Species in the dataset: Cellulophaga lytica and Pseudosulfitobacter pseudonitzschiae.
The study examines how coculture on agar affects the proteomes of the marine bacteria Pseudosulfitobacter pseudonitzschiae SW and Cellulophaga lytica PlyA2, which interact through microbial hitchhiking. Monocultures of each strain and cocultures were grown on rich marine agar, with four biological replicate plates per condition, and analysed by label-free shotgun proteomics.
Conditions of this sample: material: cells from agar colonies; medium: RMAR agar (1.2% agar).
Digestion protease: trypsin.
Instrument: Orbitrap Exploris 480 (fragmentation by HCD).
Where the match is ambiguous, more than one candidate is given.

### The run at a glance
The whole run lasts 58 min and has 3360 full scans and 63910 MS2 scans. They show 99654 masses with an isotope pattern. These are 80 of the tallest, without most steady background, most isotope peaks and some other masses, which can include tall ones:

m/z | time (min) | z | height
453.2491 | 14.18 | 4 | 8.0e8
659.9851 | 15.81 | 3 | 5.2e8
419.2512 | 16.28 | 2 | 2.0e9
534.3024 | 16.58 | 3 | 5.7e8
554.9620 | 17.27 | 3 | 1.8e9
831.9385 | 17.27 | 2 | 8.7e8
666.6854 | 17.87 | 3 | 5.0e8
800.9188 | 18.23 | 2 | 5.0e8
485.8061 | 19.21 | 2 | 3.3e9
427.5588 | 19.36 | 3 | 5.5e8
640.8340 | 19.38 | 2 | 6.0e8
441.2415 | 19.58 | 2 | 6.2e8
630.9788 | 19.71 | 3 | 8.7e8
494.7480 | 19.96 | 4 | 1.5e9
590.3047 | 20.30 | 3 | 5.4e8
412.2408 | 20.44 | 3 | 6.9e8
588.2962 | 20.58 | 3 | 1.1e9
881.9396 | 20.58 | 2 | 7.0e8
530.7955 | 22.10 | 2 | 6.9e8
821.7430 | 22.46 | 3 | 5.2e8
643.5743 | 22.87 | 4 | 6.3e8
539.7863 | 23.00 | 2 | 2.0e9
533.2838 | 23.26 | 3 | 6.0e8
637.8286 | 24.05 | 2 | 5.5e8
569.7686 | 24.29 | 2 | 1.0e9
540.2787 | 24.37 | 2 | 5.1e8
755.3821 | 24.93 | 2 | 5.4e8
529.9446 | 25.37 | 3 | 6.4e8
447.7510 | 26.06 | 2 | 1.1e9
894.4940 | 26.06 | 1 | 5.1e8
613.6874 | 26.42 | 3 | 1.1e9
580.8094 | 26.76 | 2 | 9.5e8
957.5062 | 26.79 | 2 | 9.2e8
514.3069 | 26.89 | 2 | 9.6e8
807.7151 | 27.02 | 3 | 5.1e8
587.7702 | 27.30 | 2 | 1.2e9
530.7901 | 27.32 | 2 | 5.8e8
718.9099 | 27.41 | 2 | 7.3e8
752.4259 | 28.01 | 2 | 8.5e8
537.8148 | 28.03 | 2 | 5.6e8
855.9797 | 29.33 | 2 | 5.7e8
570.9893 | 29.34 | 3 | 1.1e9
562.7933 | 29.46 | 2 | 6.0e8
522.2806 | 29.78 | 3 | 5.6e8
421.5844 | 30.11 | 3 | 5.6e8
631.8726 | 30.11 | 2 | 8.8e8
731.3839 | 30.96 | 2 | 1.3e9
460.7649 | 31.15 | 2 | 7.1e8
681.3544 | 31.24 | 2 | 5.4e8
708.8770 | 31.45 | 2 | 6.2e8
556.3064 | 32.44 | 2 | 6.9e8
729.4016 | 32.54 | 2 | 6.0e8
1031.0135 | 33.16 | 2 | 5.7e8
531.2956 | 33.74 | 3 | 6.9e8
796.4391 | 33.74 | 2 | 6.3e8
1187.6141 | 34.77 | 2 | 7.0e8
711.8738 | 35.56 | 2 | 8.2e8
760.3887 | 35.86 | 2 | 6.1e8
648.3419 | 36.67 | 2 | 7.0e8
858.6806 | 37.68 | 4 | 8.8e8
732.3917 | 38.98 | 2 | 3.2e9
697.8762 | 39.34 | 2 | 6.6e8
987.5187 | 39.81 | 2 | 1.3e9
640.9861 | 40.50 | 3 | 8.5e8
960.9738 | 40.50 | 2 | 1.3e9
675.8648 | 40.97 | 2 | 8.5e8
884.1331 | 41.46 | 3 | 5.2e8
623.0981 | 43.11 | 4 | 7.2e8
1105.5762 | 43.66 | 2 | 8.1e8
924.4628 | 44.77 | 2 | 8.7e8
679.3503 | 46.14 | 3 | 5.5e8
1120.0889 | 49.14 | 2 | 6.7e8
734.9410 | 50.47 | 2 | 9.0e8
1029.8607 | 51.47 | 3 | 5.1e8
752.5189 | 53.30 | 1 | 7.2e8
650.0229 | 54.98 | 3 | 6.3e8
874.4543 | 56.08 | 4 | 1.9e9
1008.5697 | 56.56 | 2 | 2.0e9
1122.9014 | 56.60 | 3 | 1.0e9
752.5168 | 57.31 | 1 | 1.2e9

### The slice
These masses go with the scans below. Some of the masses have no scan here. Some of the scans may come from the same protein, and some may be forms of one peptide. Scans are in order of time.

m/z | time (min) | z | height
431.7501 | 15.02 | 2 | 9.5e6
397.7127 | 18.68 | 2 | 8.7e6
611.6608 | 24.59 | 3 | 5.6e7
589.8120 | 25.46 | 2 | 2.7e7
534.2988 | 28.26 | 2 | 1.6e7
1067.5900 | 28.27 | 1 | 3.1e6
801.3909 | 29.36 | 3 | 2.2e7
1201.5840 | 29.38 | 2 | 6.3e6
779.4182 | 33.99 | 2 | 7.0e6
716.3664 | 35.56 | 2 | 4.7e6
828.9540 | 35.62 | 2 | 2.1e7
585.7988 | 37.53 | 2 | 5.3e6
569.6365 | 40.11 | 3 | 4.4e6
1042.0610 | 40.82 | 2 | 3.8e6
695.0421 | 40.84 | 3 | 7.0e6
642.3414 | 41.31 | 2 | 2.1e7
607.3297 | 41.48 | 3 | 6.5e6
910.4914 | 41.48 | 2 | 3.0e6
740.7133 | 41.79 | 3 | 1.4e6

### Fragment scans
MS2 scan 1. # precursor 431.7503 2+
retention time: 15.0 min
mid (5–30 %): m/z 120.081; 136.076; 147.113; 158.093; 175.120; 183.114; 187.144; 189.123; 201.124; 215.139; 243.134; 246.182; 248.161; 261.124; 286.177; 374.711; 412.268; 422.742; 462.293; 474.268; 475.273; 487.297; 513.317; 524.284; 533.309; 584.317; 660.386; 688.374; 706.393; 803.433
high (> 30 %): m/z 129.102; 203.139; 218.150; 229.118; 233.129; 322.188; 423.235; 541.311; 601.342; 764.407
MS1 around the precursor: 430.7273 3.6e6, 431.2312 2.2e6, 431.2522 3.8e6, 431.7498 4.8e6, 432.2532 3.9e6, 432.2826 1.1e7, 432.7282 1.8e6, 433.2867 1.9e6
Plausible peptides:
1. RALAEFR (70%)
Source protein: Pyruvate carboxylase (Celly_0558, F0RAK0), if the peptide is right
Ions assigned: 120.081 is F immonium, 158.093 is y1-NH3, 175.120 is y1, 322.188 is y2, 412.268 is b4, 422.742 is precursor-H2O 2+, 423.235 is precursor-NH3 2+, 513.317 is a5, 524.284 is b5-NH3, 541.311 is b5, 660.386 is a6, 688.374 is b6, 706.393 is y6

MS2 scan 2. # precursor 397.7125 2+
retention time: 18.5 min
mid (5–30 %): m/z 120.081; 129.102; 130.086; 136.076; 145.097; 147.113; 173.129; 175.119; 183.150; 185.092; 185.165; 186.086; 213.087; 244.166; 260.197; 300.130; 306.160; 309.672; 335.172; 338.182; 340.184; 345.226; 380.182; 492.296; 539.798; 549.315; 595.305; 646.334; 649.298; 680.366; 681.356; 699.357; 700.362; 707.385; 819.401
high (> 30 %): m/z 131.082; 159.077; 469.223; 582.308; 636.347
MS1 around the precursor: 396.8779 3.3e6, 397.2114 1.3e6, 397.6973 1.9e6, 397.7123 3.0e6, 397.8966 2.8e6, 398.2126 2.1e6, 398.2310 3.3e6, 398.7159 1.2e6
Plausible peptides:
1. SASGFGIR (99%)
Source protein: Pyruvate carboxylase (Celly_0558, F0RAK0)
Ions assigned: 120.081 is F immonium, 131.082 is a2, 159.077 is b2, 175.119 is y1, 309.672 is y6-H2O 2+, 345.226 is y3, 492.296 is y4, 549.315 is y5, 636.347 is y6, 707.385 is y7

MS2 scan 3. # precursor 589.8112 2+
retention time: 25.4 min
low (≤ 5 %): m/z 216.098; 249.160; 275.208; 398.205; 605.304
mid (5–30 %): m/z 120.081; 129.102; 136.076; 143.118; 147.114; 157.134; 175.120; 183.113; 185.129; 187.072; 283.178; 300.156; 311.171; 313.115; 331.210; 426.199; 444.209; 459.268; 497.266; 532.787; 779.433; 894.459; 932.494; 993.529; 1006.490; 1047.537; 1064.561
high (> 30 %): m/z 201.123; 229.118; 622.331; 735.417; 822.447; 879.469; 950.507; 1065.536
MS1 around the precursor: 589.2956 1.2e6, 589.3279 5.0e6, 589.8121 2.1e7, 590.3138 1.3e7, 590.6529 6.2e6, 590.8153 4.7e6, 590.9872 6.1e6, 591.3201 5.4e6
Plausible peptides:
1. LDAGSIYQGVR (99%)
Source protein: Pyruvate carboxylase (Celly_0558, F0RAK0)
Ions assigned: 136.076 is Y immonium, 175.120 is y1, 187.072 is int. DA, 201.123 is a2, 216.098 is int. AGS, 229.118 is b2, 300.156 is b3, 331.210 is y3, 426.199 is b5-H2O, 444.209 is b5, 459.268 is y4, 605.304 is y5-NH3, 622.331 is y5, 735.417 is y6, 822.447 is y7, 879.469 is y8, 932.494 is y9-H2O, 950.507 is y9, 1065.536 is y10

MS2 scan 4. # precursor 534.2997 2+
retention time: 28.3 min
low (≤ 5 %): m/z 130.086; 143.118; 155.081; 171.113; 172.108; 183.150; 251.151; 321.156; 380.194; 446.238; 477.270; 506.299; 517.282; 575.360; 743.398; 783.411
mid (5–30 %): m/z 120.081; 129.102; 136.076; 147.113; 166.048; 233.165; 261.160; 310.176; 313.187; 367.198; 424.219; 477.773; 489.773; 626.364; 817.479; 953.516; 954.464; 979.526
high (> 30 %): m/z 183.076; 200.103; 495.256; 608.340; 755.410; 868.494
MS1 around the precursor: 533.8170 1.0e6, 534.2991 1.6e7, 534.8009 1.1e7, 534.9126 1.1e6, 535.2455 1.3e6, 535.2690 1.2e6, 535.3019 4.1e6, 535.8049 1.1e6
Plausible peptides:
1. AQLFIAGGYK (99%)
Source protein: Pyruvate carboxylase (Celly_0558, F0RAK0)
Ions assigned: 120.081 is F immonium, 129.102 is y1-H2O, 130.086 is y1-NH3, 136.076 is Y immonium, 147.113 is y1, 172.108 is a2, 183.076 is b2-NH3, 200.103 is b2, 233.165 is int. LF-CO, 261.160 is int. LF, 310.176 is y2, 313.187 is b3, 367.198 is y3, 424.219 is y4, 495.256 is y5, 608.340 is y6, 626.364 is b6-H2O, 755.410 is y7, 868.494 is y8, 979.526 is y9-NH3

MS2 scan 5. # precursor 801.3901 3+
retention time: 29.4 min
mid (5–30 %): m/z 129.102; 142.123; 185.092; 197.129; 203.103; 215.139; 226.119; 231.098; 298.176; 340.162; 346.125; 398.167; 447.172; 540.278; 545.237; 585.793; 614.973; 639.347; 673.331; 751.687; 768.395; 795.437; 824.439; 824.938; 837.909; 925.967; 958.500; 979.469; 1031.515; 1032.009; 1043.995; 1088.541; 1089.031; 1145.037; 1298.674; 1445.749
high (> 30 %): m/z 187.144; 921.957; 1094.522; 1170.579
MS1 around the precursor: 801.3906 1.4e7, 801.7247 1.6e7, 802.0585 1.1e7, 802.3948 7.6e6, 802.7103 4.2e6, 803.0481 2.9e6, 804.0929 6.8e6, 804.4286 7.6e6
Plausible peptides:
1. ITTEDPANDFKPDYGVVTTYR (99%)
Source protein: Pyruvate carboxylase (Celly_0558, F0RAK0)
Ions assigned: 185.092 is int. TT-H2O, 187.144 is a2, 197.129 is b2-H2O, 203.103 is int. TT, 215.139 is b2, 231.098 is int. TE, 298.176 is b3-H2O, 346.125 is int. TED, 398.167 is int. DPAN, 447.172 is int. TTED, 540.278 is y4, 545.237 is int. PANDF, 585.793 is y10 2+, 639.347 is y5, 673.331 is int. PANDFK, 795.437 is y7, 837.909 is y14 2+, 921.957 is y16 2+, 958.500 is y8, 979.469 is y17 2+, 1043.995 is y18 2+, 1094.522 is y19 2+, 1145.037 is y20 2+, 1170.579 is y10, 1298.674 is y11, 1445.749 is y12

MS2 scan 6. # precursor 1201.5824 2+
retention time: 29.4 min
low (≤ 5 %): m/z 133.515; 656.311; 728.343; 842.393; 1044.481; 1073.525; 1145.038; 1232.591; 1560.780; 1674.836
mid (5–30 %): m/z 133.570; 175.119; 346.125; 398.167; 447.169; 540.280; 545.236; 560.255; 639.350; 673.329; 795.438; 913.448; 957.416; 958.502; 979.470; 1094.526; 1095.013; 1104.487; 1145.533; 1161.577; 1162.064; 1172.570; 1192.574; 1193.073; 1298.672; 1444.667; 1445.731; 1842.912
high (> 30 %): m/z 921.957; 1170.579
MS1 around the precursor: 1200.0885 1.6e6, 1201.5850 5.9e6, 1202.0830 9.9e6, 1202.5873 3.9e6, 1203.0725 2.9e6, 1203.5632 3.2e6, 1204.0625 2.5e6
Same neutral mass as scan 5, in a different charge state and at about the same time. The peaks in common include scan 5's y8, y10, y11, y12, y16 2+, y17 2+, y19 2+ and y20 2+.
Plausible peptides:
1. ITTEDPANDFKPDYGVVTTYR (99%)
Source protein: Pyruvate carboxylase (Celly_0558, F0RAK0)
Ions assigned: 175.119 is y1, 346.125 is int. TED, 398.167 is int. DPAN, 540.280 is y4, 545.236 is int. PANDF, 560.255 is b5, 639.350 is y5, 656.311 is b12-H2O 2+, 673.329 is int. PANDFK, 728.343 is b7, 795.438 is y7, 842.393 is b8, 913.448 is y16-NH3 2+, 921.957 is y16 2+, 957.416 is b9, 958.502 is y8, 979.470 is y17 2+, 1073.525 is y9, 1094.526 is y19 2+, 1104.487 is b10, 1145.038 is y20 2+, 1145.533 is y20 2+ isotope, 1170.579 is y10, 1192.574 is precursor-H2O 2+, 1193.073 is precursor-NH3 2+, 1232.591 is b11, 1298.672 is y11, 1444.667 is b13, 1445.731 is y12, 1560.780 is y13, 1674.836 is y14, 1842.912 is y16

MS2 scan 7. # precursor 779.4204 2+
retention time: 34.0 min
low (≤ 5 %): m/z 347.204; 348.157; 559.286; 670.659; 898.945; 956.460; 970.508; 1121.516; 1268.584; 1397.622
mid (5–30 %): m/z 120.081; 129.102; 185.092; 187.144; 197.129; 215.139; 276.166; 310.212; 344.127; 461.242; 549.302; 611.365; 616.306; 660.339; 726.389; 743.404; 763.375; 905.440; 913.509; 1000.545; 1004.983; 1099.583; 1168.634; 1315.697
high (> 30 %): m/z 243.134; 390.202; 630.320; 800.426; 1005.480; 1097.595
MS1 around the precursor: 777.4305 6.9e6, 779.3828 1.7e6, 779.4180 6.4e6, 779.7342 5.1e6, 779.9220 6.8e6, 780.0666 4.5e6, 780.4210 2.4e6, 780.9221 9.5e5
Plausible peptides:
1. IEFAPSIGLPQETR (99%)
Source protein: Pyruvate carboxylase (Celly_0558, F0RAK0)
Ions assigned: 120.081 is F immonium, 185.092 is int. PS, 215.139 is a2, 243.134 is b2, 276.166 is y2, 348.157 is int. EFA, 390.202 is b3, 461.242 is b4, 549.302 is y10 2+, 630.320 is y5, 743.404 is y6, 800.426 is y7, 913.509 is y8, 1000.545 is y9, 1097.595 is y10, 1168.634 is y11, 1315.697 is y12

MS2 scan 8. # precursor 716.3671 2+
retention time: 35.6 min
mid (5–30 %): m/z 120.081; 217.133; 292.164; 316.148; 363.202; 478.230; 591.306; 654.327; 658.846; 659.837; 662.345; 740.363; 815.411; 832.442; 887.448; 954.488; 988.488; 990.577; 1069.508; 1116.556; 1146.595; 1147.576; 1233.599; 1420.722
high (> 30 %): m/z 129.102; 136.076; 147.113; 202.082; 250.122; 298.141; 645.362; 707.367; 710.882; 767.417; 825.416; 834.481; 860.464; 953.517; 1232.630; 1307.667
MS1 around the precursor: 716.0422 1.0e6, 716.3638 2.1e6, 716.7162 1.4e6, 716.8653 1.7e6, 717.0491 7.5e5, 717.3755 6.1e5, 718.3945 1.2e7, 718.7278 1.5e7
Plausible peptides:
1. DSLYKYAIDICK (90%)
Source protein: Pyruvate carboxylase (Celly_0558, F0RAK0)
Ions assigned: 129.102 is y1-H2O, 136.076 is Y immonium, 147.113 is y1, 250.122 is y2, 292.164 is int. YK, 298.141 is b3-H2O, 316.148 is b3, 363.202 is y3, 478.230 is y4, 591.306 is y5, 658.846 is y11 2+, 662.345 is y6, 707.367 is precursor-H2O 2+, 825.416 is y7, 953.517 is y8, 954.488 is b8, 1069.508 is b9, 1116.556 is y9

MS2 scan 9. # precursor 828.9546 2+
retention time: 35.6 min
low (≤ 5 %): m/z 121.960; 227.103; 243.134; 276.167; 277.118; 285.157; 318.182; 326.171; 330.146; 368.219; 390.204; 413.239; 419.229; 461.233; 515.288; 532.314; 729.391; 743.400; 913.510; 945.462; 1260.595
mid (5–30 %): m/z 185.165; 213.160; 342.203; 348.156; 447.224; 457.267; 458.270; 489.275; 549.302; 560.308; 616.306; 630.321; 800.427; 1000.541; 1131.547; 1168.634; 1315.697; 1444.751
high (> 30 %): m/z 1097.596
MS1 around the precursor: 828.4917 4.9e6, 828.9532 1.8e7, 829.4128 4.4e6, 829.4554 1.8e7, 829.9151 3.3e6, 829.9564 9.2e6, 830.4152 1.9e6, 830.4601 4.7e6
Relative to scan 7, this peptide measures about 99.07 Da heavier. Shared peaks include scan 7's y6, y7, y8, y9, y10, y10 2+, y11 and y12. Shifted by that mass: that scan's b2 to 342.203 (b3 here), b3 to 489.275 (b4 here), b4 to 560.308 (b5 here).
Plausible peptides:
1. VIEFAPSIGLPQETR (99%)
Source protein: Pyruvate carboxylase (Celly_0558, F0RAK0)
Ions assigned: 185.165 is a2, 213.160 is b2, 243.134 is int. IE, 276.167 is y2, 277.118 is int. EF, 330.146 is int. EFA-H2O, 342.203 is b3, 348.156 is int. EFA, 390.204 is int. IEF, 489.275 is b4, 532.314 is a5, 549.302 is y10 2+, 560.308 is b5, 630.321 is y5, 743.400 is y6, 800.427 is y7, 913.510 is y8, 1000.541 is y9, 1097.596 is y10, 1168.634 is y11, 1315.697 is y12, 1444.751 is y13
Likely also present: GINLEWTDIPEGTGR [z=2] - 285.157 is b3, 616.306 is y6, 729.391 is y7, 945.462 is y9, 1131.547 is y10, 1260.595 is y11

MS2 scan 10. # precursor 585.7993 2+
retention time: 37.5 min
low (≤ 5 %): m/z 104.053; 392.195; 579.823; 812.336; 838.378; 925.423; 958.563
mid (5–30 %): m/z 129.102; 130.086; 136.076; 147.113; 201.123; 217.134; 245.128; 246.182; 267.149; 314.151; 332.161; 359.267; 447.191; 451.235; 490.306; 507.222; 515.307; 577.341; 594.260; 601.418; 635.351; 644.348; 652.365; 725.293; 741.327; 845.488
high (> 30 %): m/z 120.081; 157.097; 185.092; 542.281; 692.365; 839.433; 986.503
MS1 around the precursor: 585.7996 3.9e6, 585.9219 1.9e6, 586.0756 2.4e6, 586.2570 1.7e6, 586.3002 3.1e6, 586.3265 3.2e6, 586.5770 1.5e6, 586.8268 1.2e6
Plausible peptides:
1. SPFFDSMLVK (99%)
Source protein: Pyruvate carboxylase (Celly_0558, F0RAK0)
Ions assigned: 104.053 is M immonium, 120.081 is F immonium, 129.102 is y1-H2O, 130.086 is y1-NH3, 147.113 is y1, 157.097 is a2, 185.092 is b2, 217.134 is int. PF-CO, 245.128 is int. PF, 246.182 is y2, 314.151 is b3-H2O, 332.161 is b3, 359.267 is y3, 392.195 is int. PFF, 447.191 is int. DSML, 490.306 is y4, 507.222 is int. PFFD, 542.281 is y9 2+, 577.341 is y5, 594.260 is b5, 692.365 is y6, 725.293 is int. PFFDSM, 812.336 is b7, 839.433 is y7, 986.503 is y8

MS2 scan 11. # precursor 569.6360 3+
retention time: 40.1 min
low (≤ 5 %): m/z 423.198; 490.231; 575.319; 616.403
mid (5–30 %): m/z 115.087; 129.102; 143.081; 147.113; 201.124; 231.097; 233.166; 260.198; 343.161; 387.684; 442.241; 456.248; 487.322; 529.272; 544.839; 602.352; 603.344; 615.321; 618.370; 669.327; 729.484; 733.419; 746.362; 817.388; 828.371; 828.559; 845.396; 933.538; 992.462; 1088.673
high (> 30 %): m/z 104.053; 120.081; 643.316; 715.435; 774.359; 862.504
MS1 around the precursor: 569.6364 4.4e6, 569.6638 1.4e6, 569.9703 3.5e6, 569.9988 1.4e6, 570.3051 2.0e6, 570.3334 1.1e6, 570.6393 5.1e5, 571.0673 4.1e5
Plausible peptides:
1. RGVESNMAFLDNILK (99%)
Source protein: Pyruvate carboxylase (Celly_0558, F0RAK0)
Ions assigned: 104.053 is M immonium, 120.081 is F immonium, 129.102 is y1-H2O, 147.113 is y1, 260.198 is y2, 343.161 is int. LDN, 387.684 is b7 2+, 423.198 is b8 2+, 442.241 is b4, 456.248 is int. LDNI, 487.322 is y4, 490.231 is int. FLDN, 529.272 is b5, 602.352 is y5, 615.321 is a6, 643.316 is b6, 715.435 is y6, 746.362 is a7, 774.359 is b7, 828.371 is b8-NH3, 845.396 is b8, 862.504 is y7, 933.538 is y8, 992.462 is b9

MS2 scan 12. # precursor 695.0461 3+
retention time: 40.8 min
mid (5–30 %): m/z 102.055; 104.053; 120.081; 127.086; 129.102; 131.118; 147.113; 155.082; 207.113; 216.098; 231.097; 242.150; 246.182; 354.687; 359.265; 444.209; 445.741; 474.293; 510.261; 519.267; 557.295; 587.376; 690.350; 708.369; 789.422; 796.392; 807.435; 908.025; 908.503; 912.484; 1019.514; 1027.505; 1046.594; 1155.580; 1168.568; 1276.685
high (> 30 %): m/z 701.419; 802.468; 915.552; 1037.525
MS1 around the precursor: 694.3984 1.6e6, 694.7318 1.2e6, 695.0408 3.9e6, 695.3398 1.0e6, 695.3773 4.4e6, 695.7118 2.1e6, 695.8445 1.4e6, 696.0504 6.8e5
Plausible peptides:
1. IQVEHTVTEMITNIDLVK (99%)
Source protein: Pyruvate carboxylase (Celly_0558, F0RAK0)
Ions assigned: 102.055 is E immonium, 104.053 is M immonium, 129.102 is y1-H2O, 147.113 is y1, 216.098 is int. TN, 231.097 is int. TE, 242.150 is b2, 246.182 is y2, 354.687 is b6 2+, 359.265 is y3, 444.209 is int. TNID, 445.741 is b8-H2O 2+, 474.293 is y4, 510.261 is b9-H2O 2+, 519.267 is b9 2+, 587.376 is y5, 701.419 is y6, 708.369 is b6, 789.422 is b7-H2O, 802.468 is y7, 807.435 is b7, 912.484 is y16-H2O 2+, 915.552 is y8, 1019.514 is b9-H2O, 1037.525 is b9, 1046.594 is y9, 1168.568 is b10, 1276.685 is y11

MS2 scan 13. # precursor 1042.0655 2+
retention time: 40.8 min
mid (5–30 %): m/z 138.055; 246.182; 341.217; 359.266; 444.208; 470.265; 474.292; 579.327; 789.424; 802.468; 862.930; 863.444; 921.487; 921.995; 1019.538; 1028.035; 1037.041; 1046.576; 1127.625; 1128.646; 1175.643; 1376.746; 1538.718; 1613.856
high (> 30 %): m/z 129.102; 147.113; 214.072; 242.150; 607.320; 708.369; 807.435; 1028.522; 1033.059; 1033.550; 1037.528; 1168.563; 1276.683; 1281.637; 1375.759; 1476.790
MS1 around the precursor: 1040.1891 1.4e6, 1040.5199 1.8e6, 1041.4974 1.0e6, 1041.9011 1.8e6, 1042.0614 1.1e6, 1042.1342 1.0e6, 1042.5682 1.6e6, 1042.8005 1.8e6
Same neutral mass as scan 12, at another charge and at about the same time. The peaks in common include scan 12's b9, b10, y1, y2, y3, y4, y7 and y11.
Plausible peptides:
1. IQVEHTVTEMITNIDLVK (99%)
Source protein: Pyruvate carboxylase (Celly_0558, F0RAK0)
Ions assigned: 129.102 is y1-H2O, 147.113 is y1, 242.150 is b2, 246.182 is y2, 341.217 is b3, 359.266 is y3, 444.208 is int. TNID, 470.265 is b4, 474.292 is y4, 579.327 is a5, 607.320 is b5, 708.369 is b6, 789.424 is b7-H2O, 802.468 is y7, 807.435 is b7, 862.930 is b15 2+, 863.444 is y15-NH3 2+, 921.487 is y16 2+, 921.995 is y16 2+ isotope, 1033.059 is precursor-H2O 2+, 1033.550 is precursor-NH3 2+, 1037.528 is b9, 1168.563 is b10, 1175.643 is y10, 1276.683 is y11, 1375.759 is y12, 1476.790 is y13, 1613.856 is y14

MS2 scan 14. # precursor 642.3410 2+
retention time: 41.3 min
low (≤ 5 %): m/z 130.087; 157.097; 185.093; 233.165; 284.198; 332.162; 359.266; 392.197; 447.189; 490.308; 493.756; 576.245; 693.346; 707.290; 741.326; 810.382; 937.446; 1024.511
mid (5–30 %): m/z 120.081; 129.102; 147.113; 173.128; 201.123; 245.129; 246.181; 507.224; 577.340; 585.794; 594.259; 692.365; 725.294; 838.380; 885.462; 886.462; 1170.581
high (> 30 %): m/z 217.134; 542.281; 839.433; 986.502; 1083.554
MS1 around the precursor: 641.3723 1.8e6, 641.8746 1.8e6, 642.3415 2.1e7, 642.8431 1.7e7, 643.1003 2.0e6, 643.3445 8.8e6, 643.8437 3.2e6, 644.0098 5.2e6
Relative to scan 10, this peptide measures about 113.08 Da heavier. The peaks in common include that scan's y2, y3, y4, y5, y6, y7, y8 and y9 2+.
Plausible peptides:
1. ISPFFDSMLVK (99%)
Source protein: Pyruvate carboxylase (Celly_0558, F0RAK0)
Ions assigned: 120.081 is F immonium, 129.102 is y1-H2O, 130.087 is y1-NH3, 147.113 is y1, 157.097 is int. SP-CO, 173.128 is a2, 185.093 is int. SP, 201.123 is b2, 217.134 is int. PF-CO, 245.129 is int. PF, 246.181 is y2, 332.162 is int. SPF, 359.266 is y3, 392.197 is int. PFF, 447.189 is int. DSML, 490.308 is y4, 493.756 is y8 2+, 507.224 is int. PFFD, 542.281 is y9 2+, 577.340 is y5, 585.794 is y10 2+, 594.259 is int. PFFDS, 692.365 is y6, 725.294 is int. PFFDSM, 839.433 is y7, 986.502 is y8, 1083.554 is y9, 1170.581 is y10

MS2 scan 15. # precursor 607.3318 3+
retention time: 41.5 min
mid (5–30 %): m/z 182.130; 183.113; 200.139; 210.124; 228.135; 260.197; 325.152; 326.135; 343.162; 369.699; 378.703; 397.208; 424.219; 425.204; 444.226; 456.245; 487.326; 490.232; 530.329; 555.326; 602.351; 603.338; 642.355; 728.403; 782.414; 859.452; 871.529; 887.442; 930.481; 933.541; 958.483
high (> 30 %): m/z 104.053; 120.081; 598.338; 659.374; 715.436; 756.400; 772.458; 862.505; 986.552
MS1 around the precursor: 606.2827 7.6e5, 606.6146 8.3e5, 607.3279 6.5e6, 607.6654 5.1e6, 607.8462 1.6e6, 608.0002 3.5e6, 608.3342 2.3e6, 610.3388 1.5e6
Against scan 11, this peptide measures about 113.09 Da heavier. Shared peaks include that scan's y2, y4, y5, y6, y7 and y8. Shifted by that mass, divided by the ion's charge: that scan's b4 to 555.326 (b5 here), b5 to 642.355 (b6 here), b6 to 756.400 (b7 here), b7 to 887.442 (b8 here), b7 2+ to 444.226 (b8 2+ here).
Plausible peptides:
1. IRGVESNMAFLDNILK (99%)
Source protein: Pyruvate carboxylase (Celly_0558, F0RAK0)
Ions assigned: 104.053 is M immonium, 120.081 is F immonium, 260.197 is y2, 369.699 is b7-H2O 2+, 378.703 is b7 2+, 444.226 is b8 2+, 456.245 is int. LDNI, 487.326 is y4, 490.232 is int. FLDN, 555.326 is b5, 602.351 is y5, 642.355 is b6, 715.436 is y6, 728.403 is a7, 756.400 is b7, 859.452 is a8, 862.505 is y7, 887.442 is b8, 930.481 is a9, 933.541 is y8, 958.483 is b9
Likely also present: QVDVIEEILR [z=2] - 228.135 is b2, 343.162 is b3, 530.329 is y4, 659.374 is y5, 772.458 is y6, 871.529 is y7, 986.552 is y8

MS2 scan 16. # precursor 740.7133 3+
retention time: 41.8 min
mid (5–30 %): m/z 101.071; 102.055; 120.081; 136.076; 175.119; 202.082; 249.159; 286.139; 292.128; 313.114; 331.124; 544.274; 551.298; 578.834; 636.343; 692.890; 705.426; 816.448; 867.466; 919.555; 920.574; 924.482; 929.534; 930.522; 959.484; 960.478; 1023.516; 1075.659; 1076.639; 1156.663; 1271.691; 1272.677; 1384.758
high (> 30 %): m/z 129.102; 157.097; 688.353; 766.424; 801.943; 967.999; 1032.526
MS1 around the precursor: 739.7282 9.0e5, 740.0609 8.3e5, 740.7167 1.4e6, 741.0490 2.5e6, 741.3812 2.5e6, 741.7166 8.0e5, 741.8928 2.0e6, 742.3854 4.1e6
Plausible peptides:
1. GVESNMAFLDNILKHQTFR (99%)
Source protein: Pyruvate carboxylase (Celly_0558, F0RAK0)
Ions assigned: 101.071 is Q immonium, 102.055 is E immonium, 120.081 is F immonium, 129.102 is a2, 157.097 is b2, 175.119 is y1, 202.082 is int. SN, 286.139 is b3, 313.114 is int. ESN-H2O, 331.124 is int. ESN, 551.298 is y4, 578.834 is y9 2+, 636.343 is y10 2+, 688.353 is y5, 692.890 is y11 2+, 766.424 is y12 2+, 801.943 is y13 2+, 816.448 is y6, 867.466 is y14 2+, 924.482 is y15 2+, 929.534 is y7, 959.484 is y16-NH3 2+, 967.999 is y16 2+, 1023.516 is b18 2+, 1032.526 is y17 2+, 1156.663 is y9, 1271.691 is y10, 1384.758 is y11

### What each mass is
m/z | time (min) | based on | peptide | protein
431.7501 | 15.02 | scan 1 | RALAEFR (uncertain) | Pyruvate carboxylase (F0RAK0), if the peptide is right
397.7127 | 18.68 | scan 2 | SASGFGIR | Pyruvate carboxylase (F0RAK0)
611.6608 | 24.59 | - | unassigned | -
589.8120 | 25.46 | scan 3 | LDAGSIYQGVR | Pyruvate carboxylase (F0RAK0)
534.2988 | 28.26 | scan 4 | AQLFIAGGYK | Pyruvate carboxylase (F0RAK0)
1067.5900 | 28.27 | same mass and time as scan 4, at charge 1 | AQLFIAGGYK | Pyruvate carboxylase (F0RAK0)
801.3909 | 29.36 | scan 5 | ITTEDPANDFKPDYGVVTTYR | Pyruvate carboxylase (F0RAK0)
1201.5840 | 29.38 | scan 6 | ITTEDPANDFKPDYGVVTTYR | Pyruvate carboxylase (F0RAK0)
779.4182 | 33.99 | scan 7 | IEFAPSIGLPQETR | Pyruvate carboxylase (F0RAK0)
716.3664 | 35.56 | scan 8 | DSLYKYAIDICK | Pyruvate carboxylase (F0RAK0)
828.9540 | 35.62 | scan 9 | VIEFAPSIGLPQETR | Pyruvate carboxylase (F0RAK0)
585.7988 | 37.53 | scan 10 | SPFFDSMLVK | Pyruvate carboxylase (F0RAK0)
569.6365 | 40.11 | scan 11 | RGVESNMAFLDNILK | Pyruvate carboxylase (F0RAK0)
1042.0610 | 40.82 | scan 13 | IQVEHTVTEMITNIDLVK | Pyruvate carboxylase (F0RAK0)
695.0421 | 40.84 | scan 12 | IQVEHTVTEMITNIDLVK | Pyruvate carboxylase (F0RAK0)
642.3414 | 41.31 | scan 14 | ISPFFDSMLVK | Pyruvate carboxylase (F0RAK0)
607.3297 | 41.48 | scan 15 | IRGVESNMAFLDNILK | Pyruvate carboxylase (F0RAK0)
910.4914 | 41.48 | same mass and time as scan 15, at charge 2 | IRGVESNMAFLDNILK | Pyruvate carboxylase (F0RAK0)
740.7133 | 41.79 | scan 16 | GVESNMAFLDNILKHQTFR | Pyruvate carboxylase (F0RAK0)

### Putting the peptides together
- Scans 2, 3, 4, 5, 6, 7, 8, 9, 10, 11, 12, 13, 14, 15 and 16: 13 peptides of Pyruvate carboxylase (Celly_0558, F0RAK0). These scans cover residues 240-266, 295-322, 347-397 and 421-441 of its 1150 residues. Scan 1 may belong here too.